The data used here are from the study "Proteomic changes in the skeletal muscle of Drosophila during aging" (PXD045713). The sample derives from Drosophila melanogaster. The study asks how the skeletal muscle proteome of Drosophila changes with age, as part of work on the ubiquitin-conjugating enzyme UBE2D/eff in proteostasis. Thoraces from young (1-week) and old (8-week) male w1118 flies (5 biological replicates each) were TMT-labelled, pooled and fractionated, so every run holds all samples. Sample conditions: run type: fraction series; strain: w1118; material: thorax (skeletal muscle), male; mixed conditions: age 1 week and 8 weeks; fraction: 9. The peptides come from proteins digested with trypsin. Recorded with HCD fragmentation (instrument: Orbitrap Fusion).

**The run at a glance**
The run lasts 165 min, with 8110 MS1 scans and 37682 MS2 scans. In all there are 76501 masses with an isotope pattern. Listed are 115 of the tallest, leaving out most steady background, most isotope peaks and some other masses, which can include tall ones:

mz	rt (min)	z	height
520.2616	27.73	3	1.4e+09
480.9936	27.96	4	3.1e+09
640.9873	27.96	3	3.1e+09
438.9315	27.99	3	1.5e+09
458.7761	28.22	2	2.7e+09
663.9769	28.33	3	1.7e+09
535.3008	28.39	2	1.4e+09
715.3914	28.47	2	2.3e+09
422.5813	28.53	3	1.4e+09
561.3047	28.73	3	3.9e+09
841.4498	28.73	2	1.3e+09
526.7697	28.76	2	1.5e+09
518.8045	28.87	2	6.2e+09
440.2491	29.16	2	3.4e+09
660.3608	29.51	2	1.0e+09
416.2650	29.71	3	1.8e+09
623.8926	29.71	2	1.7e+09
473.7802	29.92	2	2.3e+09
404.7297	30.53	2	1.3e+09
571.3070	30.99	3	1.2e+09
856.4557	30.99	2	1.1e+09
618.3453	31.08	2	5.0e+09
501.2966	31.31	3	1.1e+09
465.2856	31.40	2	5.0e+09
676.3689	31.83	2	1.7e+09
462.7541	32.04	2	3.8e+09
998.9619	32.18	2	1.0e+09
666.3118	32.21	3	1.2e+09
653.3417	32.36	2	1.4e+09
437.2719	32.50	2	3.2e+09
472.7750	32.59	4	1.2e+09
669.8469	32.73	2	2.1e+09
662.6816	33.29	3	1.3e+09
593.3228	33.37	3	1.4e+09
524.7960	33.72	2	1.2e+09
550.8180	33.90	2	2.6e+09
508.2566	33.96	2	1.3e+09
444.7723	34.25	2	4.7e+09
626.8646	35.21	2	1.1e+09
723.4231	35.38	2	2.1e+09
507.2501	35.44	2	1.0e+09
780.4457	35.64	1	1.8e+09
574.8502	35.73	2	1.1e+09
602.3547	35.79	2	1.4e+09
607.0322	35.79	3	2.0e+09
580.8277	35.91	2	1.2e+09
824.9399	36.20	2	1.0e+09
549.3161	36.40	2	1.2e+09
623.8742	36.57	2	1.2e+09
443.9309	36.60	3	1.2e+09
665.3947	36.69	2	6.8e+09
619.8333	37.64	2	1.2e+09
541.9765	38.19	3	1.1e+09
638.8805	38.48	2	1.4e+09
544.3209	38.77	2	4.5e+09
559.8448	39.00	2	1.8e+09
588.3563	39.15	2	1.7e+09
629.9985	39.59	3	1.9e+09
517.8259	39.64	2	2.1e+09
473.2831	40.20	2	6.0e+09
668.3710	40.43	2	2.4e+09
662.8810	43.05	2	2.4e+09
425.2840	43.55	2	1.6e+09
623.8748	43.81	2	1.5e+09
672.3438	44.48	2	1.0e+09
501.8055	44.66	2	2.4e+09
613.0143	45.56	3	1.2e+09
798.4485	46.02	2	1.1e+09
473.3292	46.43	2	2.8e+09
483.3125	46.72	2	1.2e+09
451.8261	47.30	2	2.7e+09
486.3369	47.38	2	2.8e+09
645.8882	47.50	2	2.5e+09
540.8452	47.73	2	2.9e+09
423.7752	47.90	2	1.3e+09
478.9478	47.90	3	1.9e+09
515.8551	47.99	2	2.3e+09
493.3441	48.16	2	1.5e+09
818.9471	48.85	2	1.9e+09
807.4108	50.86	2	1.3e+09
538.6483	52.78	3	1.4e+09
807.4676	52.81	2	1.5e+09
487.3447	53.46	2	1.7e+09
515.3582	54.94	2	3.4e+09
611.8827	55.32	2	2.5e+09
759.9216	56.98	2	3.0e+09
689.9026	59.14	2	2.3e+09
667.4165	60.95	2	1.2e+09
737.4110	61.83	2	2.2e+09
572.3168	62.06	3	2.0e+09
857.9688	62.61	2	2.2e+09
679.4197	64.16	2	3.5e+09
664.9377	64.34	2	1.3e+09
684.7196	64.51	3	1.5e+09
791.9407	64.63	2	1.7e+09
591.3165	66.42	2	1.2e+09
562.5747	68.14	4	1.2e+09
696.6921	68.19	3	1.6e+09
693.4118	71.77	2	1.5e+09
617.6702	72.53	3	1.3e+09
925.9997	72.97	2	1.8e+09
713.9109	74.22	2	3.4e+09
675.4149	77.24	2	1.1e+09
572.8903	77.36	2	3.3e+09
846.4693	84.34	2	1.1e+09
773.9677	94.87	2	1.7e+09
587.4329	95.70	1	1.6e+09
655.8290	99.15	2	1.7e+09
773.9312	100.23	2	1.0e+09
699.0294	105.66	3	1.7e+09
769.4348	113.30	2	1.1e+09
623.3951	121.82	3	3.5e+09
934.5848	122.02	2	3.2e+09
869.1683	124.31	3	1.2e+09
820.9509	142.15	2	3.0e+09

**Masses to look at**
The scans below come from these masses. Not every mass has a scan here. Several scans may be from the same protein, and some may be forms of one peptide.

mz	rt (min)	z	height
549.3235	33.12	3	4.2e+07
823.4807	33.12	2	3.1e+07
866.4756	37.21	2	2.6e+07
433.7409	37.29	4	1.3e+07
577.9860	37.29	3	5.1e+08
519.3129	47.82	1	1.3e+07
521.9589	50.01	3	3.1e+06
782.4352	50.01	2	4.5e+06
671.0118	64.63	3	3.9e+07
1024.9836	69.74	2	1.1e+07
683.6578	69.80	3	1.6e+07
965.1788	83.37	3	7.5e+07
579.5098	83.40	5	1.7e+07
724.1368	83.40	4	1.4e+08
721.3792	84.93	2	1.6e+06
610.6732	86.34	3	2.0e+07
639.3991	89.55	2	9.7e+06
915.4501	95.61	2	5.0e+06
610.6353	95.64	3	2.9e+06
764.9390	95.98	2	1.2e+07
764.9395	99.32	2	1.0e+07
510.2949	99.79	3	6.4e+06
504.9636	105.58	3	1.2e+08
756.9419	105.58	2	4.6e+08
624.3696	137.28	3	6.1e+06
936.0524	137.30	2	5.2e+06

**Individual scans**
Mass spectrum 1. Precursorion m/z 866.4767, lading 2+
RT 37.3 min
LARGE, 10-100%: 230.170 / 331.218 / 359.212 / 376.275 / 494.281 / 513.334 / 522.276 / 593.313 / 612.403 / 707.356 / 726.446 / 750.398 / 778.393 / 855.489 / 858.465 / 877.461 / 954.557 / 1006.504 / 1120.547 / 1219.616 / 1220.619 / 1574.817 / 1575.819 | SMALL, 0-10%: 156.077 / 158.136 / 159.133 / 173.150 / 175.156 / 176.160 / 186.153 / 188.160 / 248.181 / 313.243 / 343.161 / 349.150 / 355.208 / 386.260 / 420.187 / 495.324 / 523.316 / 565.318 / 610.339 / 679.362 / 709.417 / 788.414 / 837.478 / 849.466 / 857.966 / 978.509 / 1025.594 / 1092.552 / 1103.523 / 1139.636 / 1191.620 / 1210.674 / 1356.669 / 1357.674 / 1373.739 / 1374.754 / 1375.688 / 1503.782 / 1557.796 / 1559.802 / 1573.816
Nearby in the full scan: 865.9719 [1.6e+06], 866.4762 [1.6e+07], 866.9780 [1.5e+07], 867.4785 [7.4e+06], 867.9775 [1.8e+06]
Best match: [+229.1629]-EYANAVENVHK[+229.1629], probability 99%
Peak labels: y1 376.28, y2 513.33, y3 612.40, y4 726.45, y5 855.49, y6 954.56, y7 1025.59, y8 1139.64, y9 1210.67, y10 1373.74, b1 359.21, b2 522.28, b3 593.31, b4 707.36, b5 778.39, b6 877.46, b7 1006.50, b8 1120.55, b9 1219.62, b10 1356.67, y2-18 495.32, y4-17 709.42, y5-18 837.48, b8-17 1103.52, a1 331.22, a2 494.28, a3 565.32, a4 679.36, a5 750.40, a6 849.47, a7 978.51, a8 1092.55, a9 1191.62, precursor-17^2+ 857.97, internal VEN 343.16, internal YAN 349.15, internal YANA 420.19, intact tag 230.17, precursor-17^2+ 13C 858.47, b9 13C 1220.62, b10 13C 1357.67

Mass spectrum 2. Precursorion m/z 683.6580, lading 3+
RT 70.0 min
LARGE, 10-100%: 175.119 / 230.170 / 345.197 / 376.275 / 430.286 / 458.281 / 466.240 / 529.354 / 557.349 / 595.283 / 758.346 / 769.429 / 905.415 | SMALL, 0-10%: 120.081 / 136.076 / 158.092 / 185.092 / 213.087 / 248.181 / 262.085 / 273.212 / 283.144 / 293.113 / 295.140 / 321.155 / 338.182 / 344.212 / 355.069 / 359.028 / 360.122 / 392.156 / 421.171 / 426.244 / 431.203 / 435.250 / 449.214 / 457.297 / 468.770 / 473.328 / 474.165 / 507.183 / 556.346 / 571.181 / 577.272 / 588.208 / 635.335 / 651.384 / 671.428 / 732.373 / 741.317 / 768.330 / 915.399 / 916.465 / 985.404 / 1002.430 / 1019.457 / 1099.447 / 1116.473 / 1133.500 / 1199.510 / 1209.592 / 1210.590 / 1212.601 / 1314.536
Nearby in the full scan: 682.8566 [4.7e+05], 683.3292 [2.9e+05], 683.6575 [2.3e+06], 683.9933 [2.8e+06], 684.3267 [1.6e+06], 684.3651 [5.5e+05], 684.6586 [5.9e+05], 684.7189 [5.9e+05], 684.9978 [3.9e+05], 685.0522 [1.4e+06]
Best match: [+229.1629]-DLVPDM[+15.9949]NNFYEQYR, probability 99%
Peak labels: y1 175.12, y2 338.18, y3 466.24, y4 595.28, y5 758.35, y6 905.42, y7 1019.46, y8 1133.50, b1 345.20, b2 458.28, b3 557.35, b5 769.43, b6 916.47, y1-17 158.09, y2-17 321.16, y3-17 449.21, y4-18 577.27, y5-17 741.32, y7-17 1002.43, y8-17 1116.47, a2 430.29, a3 529.35, internal PD-28 185.09, internal PD 213.09, internal M[+15.9949]N 262.09, internal YE 293.11, internal PDM[+15.9949] 360.12, internal YEQ 421.17, internal PDM[+15.9949]N 474.17, internal PDM[+15.9949]NN 588.21, Imm-F 120.08, Imm-Y 136.08, intact tag 230.17

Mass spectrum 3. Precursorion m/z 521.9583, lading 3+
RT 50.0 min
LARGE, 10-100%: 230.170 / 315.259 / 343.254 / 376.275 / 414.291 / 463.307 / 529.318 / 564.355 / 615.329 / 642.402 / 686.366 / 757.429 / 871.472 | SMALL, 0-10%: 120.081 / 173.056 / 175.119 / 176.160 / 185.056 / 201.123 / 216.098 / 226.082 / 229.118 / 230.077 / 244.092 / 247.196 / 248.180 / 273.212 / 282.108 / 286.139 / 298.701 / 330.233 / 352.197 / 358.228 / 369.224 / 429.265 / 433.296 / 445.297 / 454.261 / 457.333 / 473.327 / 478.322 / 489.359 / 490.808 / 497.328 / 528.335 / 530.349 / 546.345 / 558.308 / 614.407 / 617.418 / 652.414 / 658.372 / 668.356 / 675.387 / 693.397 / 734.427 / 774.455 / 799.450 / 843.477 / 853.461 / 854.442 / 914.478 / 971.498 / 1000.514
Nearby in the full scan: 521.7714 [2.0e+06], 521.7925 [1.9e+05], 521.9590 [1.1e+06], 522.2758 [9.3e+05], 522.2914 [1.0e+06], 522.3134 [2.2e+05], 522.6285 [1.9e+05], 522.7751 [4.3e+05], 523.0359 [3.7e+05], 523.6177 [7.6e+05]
Best match: [+229.1629]-LADIDNETSK[+229.1629], probability 99%
Peak labels: y1 376.28, y2 463.31, y3 564.36, y4 693.40, b1 343.25, b2 414.29, b3 529.32, b4 642.40, b5 757.43, b6 871.47, b7 1000.51, y2-18 445.30, y3-18 546.35, y4-18 675.39, b6-18 853.46, b6-17 854.44, a1 315.26, a4 614.41, a6 843.48, internal DI-28 201.12, internal NE-28 216.10, internal NE-18 226.08, internal DI 229.12, internal DN 230.08, internal NE 244.09, intact tag 230.17

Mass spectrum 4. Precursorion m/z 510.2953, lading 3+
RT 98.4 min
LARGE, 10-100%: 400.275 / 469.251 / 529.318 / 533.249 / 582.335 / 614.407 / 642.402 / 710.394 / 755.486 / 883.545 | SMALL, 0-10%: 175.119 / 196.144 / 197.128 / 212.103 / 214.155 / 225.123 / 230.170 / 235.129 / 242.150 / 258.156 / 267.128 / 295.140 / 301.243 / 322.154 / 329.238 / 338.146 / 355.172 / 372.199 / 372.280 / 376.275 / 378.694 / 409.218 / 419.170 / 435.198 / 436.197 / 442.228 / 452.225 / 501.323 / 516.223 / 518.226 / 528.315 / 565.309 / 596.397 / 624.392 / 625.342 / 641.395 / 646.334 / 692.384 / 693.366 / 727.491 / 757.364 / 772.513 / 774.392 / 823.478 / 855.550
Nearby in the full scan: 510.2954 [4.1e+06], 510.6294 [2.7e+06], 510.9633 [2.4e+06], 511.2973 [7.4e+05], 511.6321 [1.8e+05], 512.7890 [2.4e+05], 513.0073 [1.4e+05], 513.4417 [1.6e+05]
Best match: [+229.1629]-VAEILQLPNM[+15.9949]R, probability 99%
Peak labels: y1 175.12, y2 322.15, y3 436.20, y4 533.25, y4^2+ 267.13, y5 646.33, y6 774.39, y9^2+ 565.31, b1 329.24, b2 400.28, b3 529.32, b4 642.40, b5 755.49, b6 883.55, y2-64 258.16, y3-64 372.20, y3-17 419.17, y4-64 469.25, y4-17 516.22, y4-64^2+ 235.13, y5-64 582.34, y6-64 710.39, y6-17 757.36, y7-64 823.48, b4-18 624.39, a1 301.24, a2 372.28, a3 501.32, a4 614.41, a5 727.49, a6 855.55, internal PN 212.10, internal LQ-28 214.16, internal LQ 242.15, intact tag 230.17

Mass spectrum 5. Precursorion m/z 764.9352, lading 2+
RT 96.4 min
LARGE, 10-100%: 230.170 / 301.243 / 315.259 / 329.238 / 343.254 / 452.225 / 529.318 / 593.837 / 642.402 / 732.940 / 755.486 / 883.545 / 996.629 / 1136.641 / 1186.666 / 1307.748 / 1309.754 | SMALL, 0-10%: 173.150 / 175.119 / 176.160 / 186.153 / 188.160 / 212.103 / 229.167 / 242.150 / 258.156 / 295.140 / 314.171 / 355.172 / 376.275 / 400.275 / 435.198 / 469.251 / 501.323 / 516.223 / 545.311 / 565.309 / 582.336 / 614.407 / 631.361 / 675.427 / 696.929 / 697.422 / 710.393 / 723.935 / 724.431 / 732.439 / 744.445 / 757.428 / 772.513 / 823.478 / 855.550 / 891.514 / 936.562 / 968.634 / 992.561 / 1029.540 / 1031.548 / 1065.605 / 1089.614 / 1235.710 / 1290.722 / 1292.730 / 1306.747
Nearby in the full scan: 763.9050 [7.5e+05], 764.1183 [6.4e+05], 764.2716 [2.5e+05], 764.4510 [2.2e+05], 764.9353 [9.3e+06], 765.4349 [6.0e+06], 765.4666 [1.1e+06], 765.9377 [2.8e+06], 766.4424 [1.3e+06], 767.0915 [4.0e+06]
The same neutral mass as scan 4, in a different charge state, but 2 min earlier. Shared peaks include scan 4's b1, b2, b3, b4, b5, b6, y1 and y9^2+.
Best match: [+229.1629]-VAEILQLPNM[+15.9949]R, probability 90%
Peak labels: y1 175.12, y9^2+ 565.31, b1 329.24, b2 400.28, b3 529.32, b4 642.40, b5 755.49, b6 883.55, b7 996.63, y2-64 258.16, y4-64 469.25, y4-17 516.22, y5-64 582.34, y6-64 710.39, y7-64 823.48, y8-64 936.56, y9-64 1065.61, y10-64 1136.64, a1 301.24, a3 501.32, a4 614.41, a6 855.55, a7 968.63, precursor-64^2+ 732.94, internal AEI 314.17, intact tag 230.17

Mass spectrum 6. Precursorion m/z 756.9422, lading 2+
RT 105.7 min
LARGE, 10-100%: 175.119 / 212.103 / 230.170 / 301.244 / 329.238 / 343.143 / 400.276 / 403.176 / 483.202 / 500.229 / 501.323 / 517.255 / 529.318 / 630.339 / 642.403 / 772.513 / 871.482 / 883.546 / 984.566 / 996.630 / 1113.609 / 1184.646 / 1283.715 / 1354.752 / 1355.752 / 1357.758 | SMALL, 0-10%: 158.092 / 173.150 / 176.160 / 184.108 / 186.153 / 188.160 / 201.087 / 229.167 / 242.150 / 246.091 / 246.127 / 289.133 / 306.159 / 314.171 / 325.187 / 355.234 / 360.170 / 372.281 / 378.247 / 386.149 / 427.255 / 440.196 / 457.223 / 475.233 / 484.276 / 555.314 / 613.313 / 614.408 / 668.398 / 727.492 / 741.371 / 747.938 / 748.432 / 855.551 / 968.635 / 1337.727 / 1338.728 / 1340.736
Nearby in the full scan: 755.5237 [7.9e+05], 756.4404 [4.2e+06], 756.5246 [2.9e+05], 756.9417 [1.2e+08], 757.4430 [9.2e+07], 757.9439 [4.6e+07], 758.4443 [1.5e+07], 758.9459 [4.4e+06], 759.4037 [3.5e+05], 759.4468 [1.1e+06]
Relative to scan 5, the neutral mass is about 15.99 Da lighter. Recurring here: that scan's b1, b2, b3, b4, b6, b7 and y1.
Best match: [+229.1629]-VAEILQLPNMR, probability 99%
Peak labels: y1 175.12, y2 306.16, y4 517.26, y5 630.34, y7 871.48, y8 984.57, y9 1113.61, y10 1184.65, b1 329.24, b2 400.28, b3 529.32, b4 642.40, b6 883.55, b7 996.63, y1-17 158.09, y2-17 289.13, y3-17 403.18, y4-17 500.23, y5-17 613.31, y6-17 741.37, y8-17^2+ 484.28, a1 301.24, a2 372.28, a3 501.32, a4 614.41, a6 855.55, a7 968.64, precursor-18^2+ 747.94, precursor-17^2+ 748.43, internal PN-28 184.11, internal AE 201.09, internal PN 212.10, internal LQ 242.15, internal NM 246.09, internal AEI 314.17, internal LPN 325.19, internal PNM 343.14, internal ILQ 355.23, internal AEIL 427.26, intact tag 230.17

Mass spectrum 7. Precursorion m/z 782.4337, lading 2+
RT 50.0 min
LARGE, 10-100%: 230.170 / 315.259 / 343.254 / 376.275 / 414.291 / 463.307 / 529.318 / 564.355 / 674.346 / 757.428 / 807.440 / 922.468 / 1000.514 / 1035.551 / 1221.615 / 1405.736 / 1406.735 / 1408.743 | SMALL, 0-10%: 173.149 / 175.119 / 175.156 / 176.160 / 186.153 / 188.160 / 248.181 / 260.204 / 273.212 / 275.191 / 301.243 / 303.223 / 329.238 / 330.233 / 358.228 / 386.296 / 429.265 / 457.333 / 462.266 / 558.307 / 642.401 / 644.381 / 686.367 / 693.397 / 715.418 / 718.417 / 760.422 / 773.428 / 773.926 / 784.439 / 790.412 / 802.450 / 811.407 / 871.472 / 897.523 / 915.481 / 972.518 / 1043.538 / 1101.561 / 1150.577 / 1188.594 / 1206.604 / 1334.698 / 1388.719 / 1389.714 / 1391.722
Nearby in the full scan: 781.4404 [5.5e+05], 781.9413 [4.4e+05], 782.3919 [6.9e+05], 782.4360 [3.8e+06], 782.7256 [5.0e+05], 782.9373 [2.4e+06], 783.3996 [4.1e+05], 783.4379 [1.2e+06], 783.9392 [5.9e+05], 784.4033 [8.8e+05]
Same neutral mass as scan 3, in a different charge state and at about the same time. Recurring here: that scan's b4, b5, b6, b7, y1, y2, y3 and y4.
Best match: [+229.1629]-LADIDNETSK[+229.1629], probability 99%
Peak labels: y1 376.28, y2 463.31, y3 564.36, y4 693.40, y5 807.44, y6 922.47, y7 1035.55, y8 1150.58, y9 1221.62, b1 343.25, b2 414.29, b3 529.32, b4 642.40, b5 757.43, b6 871.47, b7 1000.51, b8 1101.56, b9 1188.59, y5-17 790.41, a1 315.26, a2 386.30, a7 972.52, precursor-18^2+ 773.43, precursor-17^2+ 773.93, intact tag 230.17

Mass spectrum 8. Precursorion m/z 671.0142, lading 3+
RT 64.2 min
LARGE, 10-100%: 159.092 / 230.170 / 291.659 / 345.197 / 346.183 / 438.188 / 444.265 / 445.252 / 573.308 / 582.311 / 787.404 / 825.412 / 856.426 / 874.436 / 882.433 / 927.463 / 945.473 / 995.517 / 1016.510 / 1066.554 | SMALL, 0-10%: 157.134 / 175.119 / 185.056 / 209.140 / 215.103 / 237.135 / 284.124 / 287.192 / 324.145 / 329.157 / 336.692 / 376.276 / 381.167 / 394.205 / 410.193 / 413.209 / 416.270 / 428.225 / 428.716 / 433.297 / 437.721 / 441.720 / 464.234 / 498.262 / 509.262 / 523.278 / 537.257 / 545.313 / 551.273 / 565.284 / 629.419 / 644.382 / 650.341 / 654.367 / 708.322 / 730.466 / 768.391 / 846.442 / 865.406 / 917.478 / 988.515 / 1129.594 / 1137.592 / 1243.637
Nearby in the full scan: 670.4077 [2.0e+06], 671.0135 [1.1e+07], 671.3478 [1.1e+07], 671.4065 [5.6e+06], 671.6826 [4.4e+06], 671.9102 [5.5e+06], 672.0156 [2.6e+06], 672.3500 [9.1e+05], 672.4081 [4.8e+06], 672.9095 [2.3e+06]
Best match: [+229.1629]-DVEVDSAAIGGWHVGNR, probability 99%
Peak labels: y1 175.12, y3 346.18, y4 445.25, y5 582.31, y5^2+ 291.66, y6 768.39, y7 825.41, y7^2+ 413.21, y8 882.43, y8^2+ 441.72, y9 995.52, y9^2+ 498.26, y10 1066.55, y11 1137.59, b1 345.20, b2 444.27, b3 573.31, b5 787.40, b6 874.44, b7 945.47, b8 1016.51, b9 1129.59, b11 1243.64, y3-17 329.16, y4-17 428.23, y5-17 565.28, y8-17 865.41, b4-18 654.37, b6-18 856.43, b7-18 927.46, a2 416.27, a3 545.31, a6 846.44, a7 917.48, a8 988.52, internal HV-28 209.14, internal VD 215.10, internal HV 237.14, internal WH 324.15, internal GWH 381.17, internal GGWH 438.19, Imm-W 159.09, intact tag 230.17

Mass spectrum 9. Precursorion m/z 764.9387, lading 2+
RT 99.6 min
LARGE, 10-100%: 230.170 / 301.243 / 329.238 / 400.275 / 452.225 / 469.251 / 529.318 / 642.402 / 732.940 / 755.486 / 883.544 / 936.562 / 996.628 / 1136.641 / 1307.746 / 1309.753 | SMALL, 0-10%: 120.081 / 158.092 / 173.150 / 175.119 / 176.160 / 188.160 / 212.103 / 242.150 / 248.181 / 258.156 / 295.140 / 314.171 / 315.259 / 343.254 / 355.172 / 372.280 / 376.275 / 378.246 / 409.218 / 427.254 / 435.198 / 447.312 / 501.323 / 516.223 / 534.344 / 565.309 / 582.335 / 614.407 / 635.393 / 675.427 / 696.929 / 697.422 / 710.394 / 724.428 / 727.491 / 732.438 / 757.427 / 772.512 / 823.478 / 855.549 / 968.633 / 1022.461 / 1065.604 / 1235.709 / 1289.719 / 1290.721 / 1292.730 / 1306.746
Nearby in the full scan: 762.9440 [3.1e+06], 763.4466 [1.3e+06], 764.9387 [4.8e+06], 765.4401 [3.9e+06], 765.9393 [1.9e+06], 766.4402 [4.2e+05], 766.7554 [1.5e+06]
Same neutral mass as scan 4, in a different charge state. Shared peaks include scan 4's b1, b2, b3, b4, b5, b6, y1 and y9^2+.
Best match: [+229.1629]-VAEILQLPNM[+15.9949]R, probability 99%
Peak labels: y1 175.12, y9^2+ 565.31, b1 329.24, b2 400.28, b3 529.32, b4 642.40, b5 755.49, b6 883.54, b7 996.63, y1-17 158.09, y2-64 258.16, y4-64 469.25, y4-17 516.22, y5-64 582.34, y6-64 710.39, y7-64 823.48, y8-64 936.56, y9-64 1065.60, y10-64 1136.64, a1 301.24, a2 372.28, a3 501.32, a4 614.41, a5 727.49, a6 855.55, a7 968.63, precursor-64^2+ 732.94, internal AEI 314.17, internal AEIL 427.25, intact tag 230.17

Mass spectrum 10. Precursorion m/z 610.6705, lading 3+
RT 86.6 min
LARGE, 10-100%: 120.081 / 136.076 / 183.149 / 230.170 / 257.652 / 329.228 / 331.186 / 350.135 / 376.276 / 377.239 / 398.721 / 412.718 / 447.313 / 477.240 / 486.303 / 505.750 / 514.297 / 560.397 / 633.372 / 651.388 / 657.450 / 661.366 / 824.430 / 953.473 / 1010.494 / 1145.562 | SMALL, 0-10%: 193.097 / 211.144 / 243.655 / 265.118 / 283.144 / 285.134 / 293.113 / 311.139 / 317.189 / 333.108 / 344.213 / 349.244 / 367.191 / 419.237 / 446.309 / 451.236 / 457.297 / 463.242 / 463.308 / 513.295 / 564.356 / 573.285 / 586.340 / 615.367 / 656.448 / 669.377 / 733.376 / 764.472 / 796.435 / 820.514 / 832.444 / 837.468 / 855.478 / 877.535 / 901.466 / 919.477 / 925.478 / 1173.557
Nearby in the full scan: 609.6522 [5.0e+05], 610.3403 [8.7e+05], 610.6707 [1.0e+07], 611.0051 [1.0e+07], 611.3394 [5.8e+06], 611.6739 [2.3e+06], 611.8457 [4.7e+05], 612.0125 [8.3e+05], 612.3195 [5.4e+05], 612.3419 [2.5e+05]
Best match: [+229.1629]-FHFYEGYPLAK[+229.1629], probability 99%
Peak labels: y1 376.28, y2 447.31, y3 560.40, y4 657.45, y4^2+ 329.23, y5 820.51, y6 877.54, b1 377.24, b2 514.30, b2^2+ 257.65, b3 661.37, b3^2+ 331.19, b4 824.43, b4^2+ 412.72, b5 953.47, b5^2+ 477.24, b6 1010.49, b6^2+ 505.75, b7 1173.56, a1 349.24, a2 486.30, a3 633.37, a4 796.44, a5 925.48, a7 1145.56, internal PL-28 183.15, internal PL 211.14, internal YE-28 265.12, internal FY-28 283.14, internal HF 285.13, internal YE 293.11, internal FY 311.14, internal YEG 350.14, Imm-F 120.08, Imm-Y 136.08, intact tag 230.17
Apparently also in the isolation window: [+229.1629]-NLEM[+15.9949]VSFLSTSK[+229.1629] [z=3] - b2 457.30, y2 463.31, y3 564.36, b3 586.34, y4 651.39, b4 733.38, y5 764.47, b5 832.44, b6 919.48

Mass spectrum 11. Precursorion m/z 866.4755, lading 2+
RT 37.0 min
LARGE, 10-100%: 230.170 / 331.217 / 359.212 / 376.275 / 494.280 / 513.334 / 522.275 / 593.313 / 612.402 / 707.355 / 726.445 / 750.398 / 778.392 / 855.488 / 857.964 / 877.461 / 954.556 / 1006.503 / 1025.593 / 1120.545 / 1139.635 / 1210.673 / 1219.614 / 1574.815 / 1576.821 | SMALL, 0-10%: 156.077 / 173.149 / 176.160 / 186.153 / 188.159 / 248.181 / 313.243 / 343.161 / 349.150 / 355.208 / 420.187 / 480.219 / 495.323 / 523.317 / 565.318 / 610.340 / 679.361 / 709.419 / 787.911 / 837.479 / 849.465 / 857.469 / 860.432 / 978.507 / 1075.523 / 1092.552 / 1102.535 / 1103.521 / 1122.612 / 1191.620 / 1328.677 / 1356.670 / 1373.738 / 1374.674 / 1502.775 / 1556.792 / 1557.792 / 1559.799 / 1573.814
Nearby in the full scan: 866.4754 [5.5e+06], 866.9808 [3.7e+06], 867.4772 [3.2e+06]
Same precursor as scan 1 and at about the same time. Shared peaks include that scan's y3, y4, y5, y6, y7, y8, y9 and y10.
Best match: [+229.1629]-EYANAVENVHK[+229.1629], probability 99%
Peak labels: y1 376.28, y2 513.33, y3 612.40, y4 726.45, y5 855.49, y6 954.56, y7 1025.59, y8 1139.64, y9 1210.67, y10 1373.74, b1 359.21, b2 522.28, b3 593.31, b4 707.36, b5 778.39, b6 877.46, b7 1006.50, b8 1120.55, b9 1219.61, b10 1356.67, y2-18 495.32, y4-17 709.42, y5-18 837.48, y8-17 1122.61, b6-17 860.43, b8-18 1102.54, b8-17 1103.52, a1 331.22, a2 494.28, a3 565.32, a4 679.36, a5 750.40, a6 849.47, a7 978.51, a8 1092.55, a9 1191.62, a10 1328.68, precursor-18^2+ 857.47, precursor-17^2+ 857.96, internal VEN 343.16, internal YAN 349.15, internal YANA 420.19, internal ENVH 480.22, intact tag 230.17

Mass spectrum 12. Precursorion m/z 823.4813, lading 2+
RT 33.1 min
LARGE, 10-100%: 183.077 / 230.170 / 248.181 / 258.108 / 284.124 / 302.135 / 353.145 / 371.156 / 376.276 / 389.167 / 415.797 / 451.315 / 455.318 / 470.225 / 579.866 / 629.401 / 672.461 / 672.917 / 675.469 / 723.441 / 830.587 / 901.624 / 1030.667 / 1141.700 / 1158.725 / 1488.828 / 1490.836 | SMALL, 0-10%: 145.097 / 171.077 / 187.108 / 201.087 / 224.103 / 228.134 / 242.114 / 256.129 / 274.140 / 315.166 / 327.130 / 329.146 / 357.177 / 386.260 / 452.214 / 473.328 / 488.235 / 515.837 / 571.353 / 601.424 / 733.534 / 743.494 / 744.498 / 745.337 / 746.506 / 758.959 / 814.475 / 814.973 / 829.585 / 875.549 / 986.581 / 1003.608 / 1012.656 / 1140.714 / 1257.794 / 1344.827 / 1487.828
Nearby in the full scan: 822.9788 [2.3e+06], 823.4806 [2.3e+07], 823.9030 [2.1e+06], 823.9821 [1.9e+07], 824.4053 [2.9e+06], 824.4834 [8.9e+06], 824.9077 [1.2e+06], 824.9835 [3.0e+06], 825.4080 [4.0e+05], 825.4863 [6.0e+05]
Best match: [+42.0106]-SATSVQEAPK[+229.1629]K[+229.1629], probability 99%
Peak labels: y1 376.28, y2 733.53, y3 830.59, y4 901.62, y5 1030.67, y5^2+ 515.84, y6 1158.73, y6^2+ 579.87, y7 1257.79, y7^2+ 629.40, y8 1344.83, y8^2+ 672.92, y9^2+ 723.44, y10^2+ 758.96, b2 201.09, b3 302.14, b4 389.17, b5 488.24, b7 745.34, y5-18 1012.66, y6-18 1140.71, y6-17 1141.70, y6-17^2+ 571.35, b2-18 183.08, b3-18 284.12, b4-18 371.16, b5-18 470.23, a3 274.14, precursor-18^2+ 814.48, precursor-17^2+ 814.97, internal SV 187.11, internal VQ 228.13, internal QE 258.11, internal SVQ 315.17, internal QEA 329.15, internal VQE 357.18, internal PK[+229.1629] 455.32, intact tag 230.17

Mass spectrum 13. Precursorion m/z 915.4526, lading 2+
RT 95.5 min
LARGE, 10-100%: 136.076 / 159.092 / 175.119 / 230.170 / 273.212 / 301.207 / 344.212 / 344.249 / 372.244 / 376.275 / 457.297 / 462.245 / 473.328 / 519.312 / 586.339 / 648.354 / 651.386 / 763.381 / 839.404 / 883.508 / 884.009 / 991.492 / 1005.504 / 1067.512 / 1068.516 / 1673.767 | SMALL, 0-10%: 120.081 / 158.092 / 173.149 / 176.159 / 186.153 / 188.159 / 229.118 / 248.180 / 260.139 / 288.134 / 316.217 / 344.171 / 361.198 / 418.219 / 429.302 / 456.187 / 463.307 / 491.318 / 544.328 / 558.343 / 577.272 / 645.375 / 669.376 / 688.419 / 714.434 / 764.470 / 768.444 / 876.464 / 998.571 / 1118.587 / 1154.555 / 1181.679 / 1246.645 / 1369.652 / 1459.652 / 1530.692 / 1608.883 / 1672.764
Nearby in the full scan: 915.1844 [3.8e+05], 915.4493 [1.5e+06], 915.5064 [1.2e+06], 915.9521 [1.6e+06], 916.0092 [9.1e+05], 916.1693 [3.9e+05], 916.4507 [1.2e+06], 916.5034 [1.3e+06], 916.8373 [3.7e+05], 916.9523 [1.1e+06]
Best match: [+229.1629]-AAFEDIDYVDTWR, probability 99%
Peak labels: y1 175.12, y2 361.20, y3 462.25, y4 577.27, y6 839.40, y8 1067.51, b1 301.21, b2 372.24, b3 519.31, b4 648.35, b5 763.38, b6 876.46, b7 991.49, b8 1154.56, y1-17 158.09, y2-17 344.17, a1 273.21, a2 344.25, a3 491.32, internal DI 229.12, internal TW-28 260.14, internal TW 288.13, Imm-F 120.08, Imm-Y 136.08, Imm-W 159.09, intact tag 230.17, y8 13C 1068.52
Apparently also in the isolation window: [+229.1629]-NLEM[+15.9949]VSFLSTSK[+229.1629] [z=2] - y1 376.28, b2 457.30, y2 463.31, b3 586.34, y4 651.39, y5 764.47, y7 998.57

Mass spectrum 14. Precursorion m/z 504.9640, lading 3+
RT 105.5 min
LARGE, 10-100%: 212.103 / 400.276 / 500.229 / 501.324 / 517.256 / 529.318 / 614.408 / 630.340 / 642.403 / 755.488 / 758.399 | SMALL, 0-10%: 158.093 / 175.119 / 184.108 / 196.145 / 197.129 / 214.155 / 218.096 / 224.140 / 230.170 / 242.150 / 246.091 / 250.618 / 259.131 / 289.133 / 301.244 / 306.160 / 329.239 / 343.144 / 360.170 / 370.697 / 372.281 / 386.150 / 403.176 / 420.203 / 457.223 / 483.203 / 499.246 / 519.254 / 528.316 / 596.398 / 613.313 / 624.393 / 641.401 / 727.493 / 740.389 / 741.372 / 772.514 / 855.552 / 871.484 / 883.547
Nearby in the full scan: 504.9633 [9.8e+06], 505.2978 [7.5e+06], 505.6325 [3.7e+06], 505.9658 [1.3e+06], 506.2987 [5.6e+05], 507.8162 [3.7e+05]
The same neutral mass as scan 6, at another charge and at about the same time. Recurring here: that scan's b3, b4, b6, y1, y2, y4, y5 and y7.
Best match: [+229.1629]-VAEILQLPNMR, probability 99%
Peak labels: y1 175.12, y2 306.16, y3 420.20, y4 517.26, y4^2+ 259.13, y5 630.34, y6 758.40, y7 871.48, b1 329.24, b2 400.28, b3 529.32, b4 642.40, b5 755.49, b6 883.55, y1-17 158.09, y2-17 289.13, y3-17 403.18, y4-18 499.25, y4-17 500.23, y4-17^2+ 250.62, y5-17 613.31, y6-17 741.37, b4-18 624.39, a1 301.24, a2 372.28, a3 501.32, a4 614.41, a5 727.49, a6 855.55, internal PN-28 184.11, internal PN 212.10, internal LQ-28 214.16, internal NM-28 218.10, internal LQ 242.15, internal NM 246.09, internal PNM 343.14, intact tag 230.17

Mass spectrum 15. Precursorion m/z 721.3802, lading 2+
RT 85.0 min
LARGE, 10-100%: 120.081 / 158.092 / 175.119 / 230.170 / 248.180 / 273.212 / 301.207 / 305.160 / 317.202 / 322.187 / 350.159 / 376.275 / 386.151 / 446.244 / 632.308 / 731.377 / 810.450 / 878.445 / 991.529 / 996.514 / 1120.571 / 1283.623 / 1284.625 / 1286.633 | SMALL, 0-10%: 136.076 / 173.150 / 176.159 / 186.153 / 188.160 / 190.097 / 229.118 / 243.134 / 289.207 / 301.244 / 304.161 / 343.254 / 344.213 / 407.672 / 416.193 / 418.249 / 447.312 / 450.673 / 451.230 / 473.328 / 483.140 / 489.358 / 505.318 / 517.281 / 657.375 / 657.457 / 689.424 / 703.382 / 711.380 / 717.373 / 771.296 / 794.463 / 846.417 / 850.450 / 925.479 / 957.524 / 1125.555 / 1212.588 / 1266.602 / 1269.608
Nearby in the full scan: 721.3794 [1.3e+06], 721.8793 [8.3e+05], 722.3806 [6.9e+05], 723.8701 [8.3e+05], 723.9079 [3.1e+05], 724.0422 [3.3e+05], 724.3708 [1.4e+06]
Best match: [+229.1629]-SEADVFIEFR, probability 99%
Peak labels: y1 175.12, y2 322.19, y3 451.23, y5 711.38, y6 810.45, y7 925.48, y8 996.51, y9 1125.56, b1 317.20, b2 446.24, b3 517.28, b4 632.31, b5 731.38, b6 878.45, b7 991.53, b8 1120.57, y1-17 158.09, y2-17 305.16, a1 289.21, a2 418.25, a5 703.38, a6 850.45, internal IE 243.13, Imm-F 120.08, intact tag 230.17

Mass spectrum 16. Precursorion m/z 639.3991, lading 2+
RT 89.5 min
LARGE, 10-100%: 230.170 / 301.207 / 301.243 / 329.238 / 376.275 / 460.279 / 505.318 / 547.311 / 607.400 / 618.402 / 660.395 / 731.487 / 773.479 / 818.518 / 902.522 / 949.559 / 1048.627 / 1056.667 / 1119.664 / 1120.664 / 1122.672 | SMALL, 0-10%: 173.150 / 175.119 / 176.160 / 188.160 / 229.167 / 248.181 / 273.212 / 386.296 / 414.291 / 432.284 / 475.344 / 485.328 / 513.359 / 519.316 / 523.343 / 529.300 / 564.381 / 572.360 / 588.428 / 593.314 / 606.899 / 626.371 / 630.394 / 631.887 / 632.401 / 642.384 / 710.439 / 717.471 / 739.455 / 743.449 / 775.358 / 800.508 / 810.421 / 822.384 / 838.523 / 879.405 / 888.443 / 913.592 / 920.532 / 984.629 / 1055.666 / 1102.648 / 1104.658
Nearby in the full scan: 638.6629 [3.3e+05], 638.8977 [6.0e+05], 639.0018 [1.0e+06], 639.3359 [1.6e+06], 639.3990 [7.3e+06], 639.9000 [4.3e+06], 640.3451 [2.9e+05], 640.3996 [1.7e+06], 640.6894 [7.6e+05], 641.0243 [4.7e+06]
Best match: [+229.1629]-VMSILEK[+229.1629], probability 99%
Peak labels: y1 376.28, y2 505.32, y3 618.40, y4 731.49, y5 818.52, y6 949.56, b1 329.24, b2 460.28, b3 547.31, b4 660.40, b5 773.48, b6 902.52, y5-18 800.51, b3-18 529.30, b4-18 642.38, a1 301.24, a2 432.28, a3 519.32, a4 632.40, precursor-18^2+ 630.39, intact tag 230.17

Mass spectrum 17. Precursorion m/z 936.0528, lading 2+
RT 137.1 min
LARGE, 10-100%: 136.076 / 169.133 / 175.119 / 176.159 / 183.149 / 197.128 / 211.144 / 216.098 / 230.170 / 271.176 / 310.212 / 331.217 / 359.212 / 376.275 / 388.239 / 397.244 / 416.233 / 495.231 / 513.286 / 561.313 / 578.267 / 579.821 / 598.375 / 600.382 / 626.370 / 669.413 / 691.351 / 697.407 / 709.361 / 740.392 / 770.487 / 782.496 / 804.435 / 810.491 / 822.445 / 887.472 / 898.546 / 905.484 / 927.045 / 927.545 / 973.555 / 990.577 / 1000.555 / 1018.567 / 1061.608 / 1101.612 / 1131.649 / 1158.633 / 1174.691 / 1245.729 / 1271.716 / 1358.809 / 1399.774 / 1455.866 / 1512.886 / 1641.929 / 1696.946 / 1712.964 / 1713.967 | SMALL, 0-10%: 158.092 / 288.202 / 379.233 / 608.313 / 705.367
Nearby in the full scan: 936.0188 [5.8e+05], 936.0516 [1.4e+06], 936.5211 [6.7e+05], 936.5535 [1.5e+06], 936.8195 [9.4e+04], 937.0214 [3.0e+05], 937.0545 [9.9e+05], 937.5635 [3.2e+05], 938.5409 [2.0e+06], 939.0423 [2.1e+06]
Best match: [+229.1629]-EGPLALYQGIGAALLR, probability 99%
Peak labels: y1 175.12, y2 288.20, y6 600.38, y8 770.49, y9 898.55, y10 1061.61, y11 1174.69, y12 1245.73, y13 1358.81, y14 1455.87, y15 1512.89, b1 359.21, b2 416.23, b3 513.29, b4 626.37, b5 697.41, b6 810.49, b7 973.56, b8 1101.61, b9 1158.63, b10 1271.72, b12 1399.77, y1-17 158.09, y2-17 271.18, a1 331.22, a2 388.24, a4 598.38, a5 669.41, a6 782.50, precursor-18^2+ 927.05, internal PL-28 183.15, internal PL 211.14, Imm-Y 136.08, intact tag 230.17, precursor-18^2+ 13C 927.55

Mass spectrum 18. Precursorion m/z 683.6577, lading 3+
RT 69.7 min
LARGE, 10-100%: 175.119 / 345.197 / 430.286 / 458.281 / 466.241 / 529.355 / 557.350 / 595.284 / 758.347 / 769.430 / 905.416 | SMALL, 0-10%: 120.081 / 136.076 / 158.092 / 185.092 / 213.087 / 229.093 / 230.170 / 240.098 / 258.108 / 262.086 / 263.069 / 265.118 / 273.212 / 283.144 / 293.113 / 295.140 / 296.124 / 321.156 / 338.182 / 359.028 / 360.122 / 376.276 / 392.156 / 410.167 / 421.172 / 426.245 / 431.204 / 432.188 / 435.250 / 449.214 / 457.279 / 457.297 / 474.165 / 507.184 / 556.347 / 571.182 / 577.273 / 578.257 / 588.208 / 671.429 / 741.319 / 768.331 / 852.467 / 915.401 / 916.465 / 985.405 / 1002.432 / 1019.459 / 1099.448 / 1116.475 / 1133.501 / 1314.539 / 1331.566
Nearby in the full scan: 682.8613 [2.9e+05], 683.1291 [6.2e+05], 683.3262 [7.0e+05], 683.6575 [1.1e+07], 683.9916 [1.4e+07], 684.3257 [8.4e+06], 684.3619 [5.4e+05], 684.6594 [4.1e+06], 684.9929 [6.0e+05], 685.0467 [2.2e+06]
The same precursor as scan 2 and at about the same time. Shared peaks include scan 2's y1, y2, y3, y4, y5, y6, y7 and y8.
Best match: [+229.1629]-DLVPDM[+15.9949]NNFYEQYR, probability 99%
Peak labels: y1 175.12, y2 338.18, y3 466.24, y4 595.28, y5 758.35, y6 905.42, y7 1019.46, y8 1133.50, b1 345.20, b2 458.28, b3 557.35, b5 769.43, b6 916.47, y1-17 158.09, y2-17 321.16, y3-17 449.21, y4-18 577.27, y4-17 578.26, y5-17 741.32, y7-17 1002.43, y8-17 1116.48, y10-64 1331.57, b6-64 852.47, a2 430.29, a3 529.36, internal PD-28 185.09, internal PD 213.09, internal NN 229.09, internal EQ-18 240.10, internal EQ 258.11, internal M[+15.9949]N 262.09, internal DM[+15.9949] 263.07, internal YE-28 265.12, internal YE 293.11, internal PDM[+15.9949] 360.12, internal YEQ 421.17, internal PDM[+15.9949]N 474.17, internal PDM[+15.9949]NN 588.21, Imm-F 120.08, Imm-Y 136.08, intact tag 230.17

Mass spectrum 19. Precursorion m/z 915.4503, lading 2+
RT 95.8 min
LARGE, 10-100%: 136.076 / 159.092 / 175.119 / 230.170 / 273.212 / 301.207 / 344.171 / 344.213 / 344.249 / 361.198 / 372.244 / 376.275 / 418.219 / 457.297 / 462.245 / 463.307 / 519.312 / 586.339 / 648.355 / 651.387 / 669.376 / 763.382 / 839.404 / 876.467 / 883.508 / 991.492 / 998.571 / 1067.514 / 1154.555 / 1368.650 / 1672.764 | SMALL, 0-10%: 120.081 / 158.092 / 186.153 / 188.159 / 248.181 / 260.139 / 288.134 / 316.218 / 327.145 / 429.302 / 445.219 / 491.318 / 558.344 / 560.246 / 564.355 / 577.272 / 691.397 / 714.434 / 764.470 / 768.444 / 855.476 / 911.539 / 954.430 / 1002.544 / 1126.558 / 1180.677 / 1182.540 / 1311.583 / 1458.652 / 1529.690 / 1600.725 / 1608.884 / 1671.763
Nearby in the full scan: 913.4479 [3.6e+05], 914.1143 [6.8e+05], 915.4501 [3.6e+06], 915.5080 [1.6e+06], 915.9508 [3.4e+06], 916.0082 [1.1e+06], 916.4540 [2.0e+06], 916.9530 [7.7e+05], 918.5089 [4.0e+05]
The same precursor as scan 13 and at about the same time. The peaks in common include scan 13's b7, b8, y1, y2, y3, y4, y6 and y8.
Best match: [+229.1629]-AAFEDIDYVDTWR, probability 99%
Peak labels: y1 175.12, y2 361.20, y3 462.25, y4 577.27, y6 839.40, y7 954.43, y8 1067.51, y9 1182.54, y10 1311.58, y11 1458.65, y12 1529.69, b1 301.21, b2 372.24, b3 519.31, b4 648.36, b5 763.38, b6 876.47, b7 991.49, b8 1154.56, b10 1368.65, y1-17 158.09, y2-17 344.17, y3-17 445.22, y4-17 560.25, a1 273.21, a2 344.25, a3 491.32, a8 1126.56, internal TW-28 260.14, internal TW 288.13, Imm-F 120.08, Imm-Y 136.08, Imm-W 159.09, intact tag 230.17
Apparently also in the isolation window: [+229.1629]-NLEM[+15.9949]VSFLSTSK[+229.1629] [z=2] - y1 376.28, b2 457.30, y2 463.31, y3 564.36, b3 586.34, y4 651.39, y5 764.47, y6 911.54, y7 998.57

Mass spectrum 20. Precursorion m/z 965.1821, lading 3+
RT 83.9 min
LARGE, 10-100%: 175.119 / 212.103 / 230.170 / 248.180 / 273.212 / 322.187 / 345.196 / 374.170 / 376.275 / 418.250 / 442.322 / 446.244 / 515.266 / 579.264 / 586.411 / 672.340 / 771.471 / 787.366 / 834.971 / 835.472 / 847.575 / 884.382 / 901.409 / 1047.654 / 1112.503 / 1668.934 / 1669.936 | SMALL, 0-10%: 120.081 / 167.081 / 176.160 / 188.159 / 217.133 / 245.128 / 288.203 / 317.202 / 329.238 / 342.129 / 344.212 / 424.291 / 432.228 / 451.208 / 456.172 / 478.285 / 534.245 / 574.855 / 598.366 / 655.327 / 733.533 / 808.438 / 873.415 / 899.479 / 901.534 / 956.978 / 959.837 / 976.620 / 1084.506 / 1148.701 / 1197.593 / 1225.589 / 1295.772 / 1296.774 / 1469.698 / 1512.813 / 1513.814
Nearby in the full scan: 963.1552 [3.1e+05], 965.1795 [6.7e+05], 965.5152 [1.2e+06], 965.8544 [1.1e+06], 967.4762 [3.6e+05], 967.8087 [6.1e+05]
Best match: [+229.1629]-DTPEDNPNIPFEFTAENK[+229.1629]K[+229.1629], probability 99%
Peak labels: y1 376.28, y2 733.53, y3 847.58, y3^2+ 424.29, y4 976.62, y5 1047.65, y6 1148.70, y6^2+ 574.86, y7 1295.77, y10 1668.93, y10^2+ 834.97, b1 345.20, b2 446.24, b4 672.34, b5 787.37, b6 901.41, b8 1112.50, b9 1225.59, b11 1469.70, b6-17 884.38, a1 317.20, a2 418.25, a6 873.42, a8 1084.51, a9 1197.59, internal NP 212.10, internal PF-28 217.13, internal PF 245.13, internal PED 342.13, internal PFE 374.17, internal PEDN 456.17, Imm-F 120.08, intact tag 230.17, y10^2+ 13C 835.47, y7 13C 1296.77, y10 13C 1669.94

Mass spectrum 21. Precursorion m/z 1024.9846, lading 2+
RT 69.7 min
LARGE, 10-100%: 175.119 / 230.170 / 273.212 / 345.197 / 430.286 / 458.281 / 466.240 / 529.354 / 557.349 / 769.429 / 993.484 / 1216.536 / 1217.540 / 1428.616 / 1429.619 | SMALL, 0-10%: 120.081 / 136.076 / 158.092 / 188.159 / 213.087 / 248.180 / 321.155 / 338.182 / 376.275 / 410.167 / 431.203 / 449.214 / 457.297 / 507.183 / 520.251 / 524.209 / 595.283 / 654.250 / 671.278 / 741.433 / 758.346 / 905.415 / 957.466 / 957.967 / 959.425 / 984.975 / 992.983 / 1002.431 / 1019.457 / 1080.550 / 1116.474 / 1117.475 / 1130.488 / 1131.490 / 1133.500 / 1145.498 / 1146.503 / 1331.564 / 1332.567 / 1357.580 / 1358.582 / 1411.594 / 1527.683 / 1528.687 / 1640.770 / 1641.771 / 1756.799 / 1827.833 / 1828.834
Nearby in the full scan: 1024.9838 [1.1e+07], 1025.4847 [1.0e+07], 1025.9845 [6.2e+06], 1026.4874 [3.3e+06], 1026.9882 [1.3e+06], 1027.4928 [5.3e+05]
The same neutral mass as scan 2, at another charge and at about the same time. Shared peaks include scan 2's y1, y2, y3, y4, y5, y6, y7 and y8.
Best match: [+229.1629]-DLVPDM[+15.9949]NNFYEQYR, probability 99%
Peak labels: y1 175.12, y2 338.18, y3 466.24, y4 595.28, y5 758.35, y6 905.42, y7 1019.46, y8 1133.50, b1 345.20, b2 458.28, b3 557.35, b5 769.43, y1-17 158.09, y2-17 321.16, y3-17 449.21, y7-17 1002.43, y8-17 1116.47, y9-64 1216.54, y10-64 1331.56, y11-64 1428.62, y12-64 1527.68, y13-64 1640.77, b8-64 1080.55, a2 430.29, a3 529.35, a5 741.43, precursor-64^2+ 992.98, internal PD 213.09, Imm-F 120.08, Imm-Y 136.08, intact tag 230.17, y8-17 13C 1117.48, y9-64 13C 1217.54, y10-64 13C 1332.57, y11-64 13C 1429.62, y12-64 13C 1528.69

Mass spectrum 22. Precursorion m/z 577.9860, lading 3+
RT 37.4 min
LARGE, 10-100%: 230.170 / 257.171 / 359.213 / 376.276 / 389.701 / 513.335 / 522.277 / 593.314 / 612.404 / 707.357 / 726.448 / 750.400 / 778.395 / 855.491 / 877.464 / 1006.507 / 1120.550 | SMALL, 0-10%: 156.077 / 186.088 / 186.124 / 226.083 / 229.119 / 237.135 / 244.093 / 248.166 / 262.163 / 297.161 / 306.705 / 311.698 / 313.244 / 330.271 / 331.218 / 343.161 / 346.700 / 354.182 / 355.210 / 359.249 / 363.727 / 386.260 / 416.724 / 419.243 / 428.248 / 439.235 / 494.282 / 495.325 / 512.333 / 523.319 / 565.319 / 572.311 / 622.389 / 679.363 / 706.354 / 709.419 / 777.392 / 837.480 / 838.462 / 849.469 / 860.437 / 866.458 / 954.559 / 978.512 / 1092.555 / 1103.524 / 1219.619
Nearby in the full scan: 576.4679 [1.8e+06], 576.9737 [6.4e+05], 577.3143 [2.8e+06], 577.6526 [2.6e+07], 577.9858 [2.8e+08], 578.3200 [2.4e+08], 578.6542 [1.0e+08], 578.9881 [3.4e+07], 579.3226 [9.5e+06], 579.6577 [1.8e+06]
The same neutral mass as scan 11, in a different charge state and at about the same time. Recurring here: scan 11's b8, b9, y1, y2, y3, y4, y5 and y6.
Best match: [+229.1629]-EYANAVENVHK[+229.1629], probability 99%
Peak labels: y1 376.28, y2 513.34, y2^2+ 257.17, y3 612.40, y3^2+ 306.71, y4 726.45, y4^2+ 363.73, y5 855.49, y5^2+ 428.25, y6 954.56, b1 359.21, b2 522.28, b3 593.31, b4 707.36, b5 778.40, b6 877.46, b7 1006.51, b8 1120.55, b9 1219.62, y1-17 359.25, y2-18 495.33, y4-17 709.42, y4-17^2+ 355.21, y5-18 837.48, y5-17 838.46, y5-18^2+ 419.24, b6-17 860.44, b8-17 1103.52, a1 331.22, a2 494.28, a3 565.32, a4 679.36, a5 750.40, a6 849.47, a7 978.51, a8 1092.56, precursor-17^3+ 572.31, internal AN 186.09, internal EN-18 226.08, internal VE 229.12, internal VH 237.14, internal EN 244.09, internal VEN 343.16, intact tag 230.17

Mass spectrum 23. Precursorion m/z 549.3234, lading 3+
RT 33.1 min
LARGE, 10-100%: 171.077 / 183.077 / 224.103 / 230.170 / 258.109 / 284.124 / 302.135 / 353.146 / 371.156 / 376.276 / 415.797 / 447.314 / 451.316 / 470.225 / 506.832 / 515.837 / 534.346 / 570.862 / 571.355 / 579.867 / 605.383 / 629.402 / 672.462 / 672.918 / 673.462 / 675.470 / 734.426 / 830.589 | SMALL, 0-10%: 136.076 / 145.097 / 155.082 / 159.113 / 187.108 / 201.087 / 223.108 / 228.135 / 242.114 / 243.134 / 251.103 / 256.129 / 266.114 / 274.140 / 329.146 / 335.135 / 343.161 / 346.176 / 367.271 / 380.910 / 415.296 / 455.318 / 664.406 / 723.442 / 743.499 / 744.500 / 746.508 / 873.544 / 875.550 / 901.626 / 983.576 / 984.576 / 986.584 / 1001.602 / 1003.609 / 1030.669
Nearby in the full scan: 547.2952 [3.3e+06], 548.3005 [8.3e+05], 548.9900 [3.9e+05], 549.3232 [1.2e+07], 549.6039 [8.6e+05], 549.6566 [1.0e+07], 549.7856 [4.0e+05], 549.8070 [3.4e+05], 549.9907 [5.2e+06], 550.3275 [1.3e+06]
Same neutral mass as scan 12, in a different charge state and at about the same time. Shared peaks include that scan's y3, y4, y5, y5^2+, y6^2+, y7^2+, y8^2+ and y9^2+.
Best match: [+42.0106]-SATSVQEAPK[+229.1629]K[+229.1629], probability 99%
Peak labels: y1 376.28, y2^2+ 367.27, y3 830.59, y3^2+ 415.80, y4 901.63, y4^2+ 451.32, y5 1030.67, y5^2+ 515.84, y6^2+ 579.87, y7^2+ 629.40, y8^2+ 672.92, y9^2+ 723.44, b2 201.09, b3 302.14, y5-18^2+ 506.83, y6-18^2+ 570.86, y6-17^2+ 571.36, y8-17^2+ 664.41, b2-18 183.08, b3-18 284.12, b4-18 371.16, b5-18 470.23, a3 274.14, internal SV-28 159.11, internal SV 187.11, internal VQ 228.14, internal QE 258.11, internal QEA 329.15, internal PK[+229.1629] 455.32, intact tag 230.17

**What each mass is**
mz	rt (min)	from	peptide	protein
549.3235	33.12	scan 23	[+42.0106]-SATSVQEAPK[+229.1629]K[+229.1629]	Mitochondrial 2-oxoglutarate/malate carrier protein (Q9VAJ9)
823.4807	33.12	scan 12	[+42.0106]-SATSVQEAPK[+229.1629]K[+229.1629]	Mitochondrial 2-oxoglutarate/malate carrier protein (Q9VAJ9)
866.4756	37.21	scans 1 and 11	[+229.1629]-EYANAVENVHK[+229.1629]	Chchd3
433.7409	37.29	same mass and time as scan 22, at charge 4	[+229.1629]-EYANAVENVHK[+229.1629]	Chchd3
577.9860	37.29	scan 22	[+229.1629]-EYANAVENVHK[+229.1629]	Chchd3
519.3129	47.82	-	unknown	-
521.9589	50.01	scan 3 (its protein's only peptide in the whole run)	[+229.1629]-LADIDNETSK[+229.1629]	Usp47 (rests on one peptide)
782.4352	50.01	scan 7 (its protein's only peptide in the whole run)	[+229.1629]-LADIDNETSK[+229.1629]	Usp47 (rests on one peptide)
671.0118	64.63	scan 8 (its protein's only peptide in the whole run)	[+229.1629]-DVEVDSAAIGGWHVGNR	primo-1 (rests on one peptide)
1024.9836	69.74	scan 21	[+229.1629]-DLVPDM[+15.9949]NNFYEQYR	SdhB
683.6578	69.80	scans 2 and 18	[+229.1629]-DLVPDM[+15.9949]NNFYEQYR	SdhB
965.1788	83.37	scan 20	[+229.1629]-DTPEDNPNIPFEFTAENK[+229.1629]K[+229.1629]	ND-24
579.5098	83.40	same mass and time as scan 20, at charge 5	[+229.1629]-DTPEDNPNIPFEFTAENK[+229.1629]K[+229.1629]	ND-24
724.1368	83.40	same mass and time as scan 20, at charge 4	[+229.1629]-DTPEDNPNIPFEFTAENK[+229.1629]K[+229.1629]	ND-24
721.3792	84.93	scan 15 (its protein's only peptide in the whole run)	[+229.1629]-SEADVFIEFR	Pnn (rests on one peptide)
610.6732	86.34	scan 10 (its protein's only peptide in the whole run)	[+229.1629]-FHFYEGYPLAK[+229.1629]	Purine nucleoside phosphorylase (M9PE19) (rests on one peptide)
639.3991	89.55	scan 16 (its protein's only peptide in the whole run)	[+229.1629]-VMSILEK[+229.1629]	qkr54B (rests on one peptide)
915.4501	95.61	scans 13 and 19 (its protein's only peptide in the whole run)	[+229.1629]-AAFEDIDYVDTWR	Ar7 (rests on one peptide)
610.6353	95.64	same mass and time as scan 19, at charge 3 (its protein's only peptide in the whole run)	[+229.1629]-AAFEDIDYVDTWR	Ar7 (rests on one peptide)
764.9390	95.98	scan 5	[+229.1629]-VAEILQLPNM[+15.9949]R	ND-24
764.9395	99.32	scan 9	[+229.1629]-VAEILQLPNM[+15.9949]R	ND-24
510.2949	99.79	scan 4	[+229.1629]-VAEILQLPNM[+15.9949]R	ND-24
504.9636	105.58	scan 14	[+229.1629]-VAEILQLPNMR	ND-24
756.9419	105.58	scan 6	[+229.1629]-VAEILQLPNMR	ND-24
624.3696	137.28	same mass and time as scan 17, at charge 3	[+229.1629]-EGPLALYQGIGAALLR	Mitochondrial 2-oxoglutarate/malate carrier protein (Q9VAJ9)
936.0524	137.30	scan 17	[+229.1629]-EGPLALYQGIGAALLR	Mitochondrial 2-oxoglutarate/malate carrier protein (Q9VAJ9)

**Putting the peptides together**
- Scans 4, 5, 6, 9, 14 and 20: 2 peptides of GH08937p (ND-24, Q7JYN2). These scans cover residues 63-81 and 121-131 of its 269 residues.
- Scans 12, 17 and 23: 2 peptides of Mitochondrial 2-oxoglutarate/malate carrier protein (Dmel\CG1907, Q9VAJ9). These scans cover residues 2-12 and 71-86 of its 317 residues.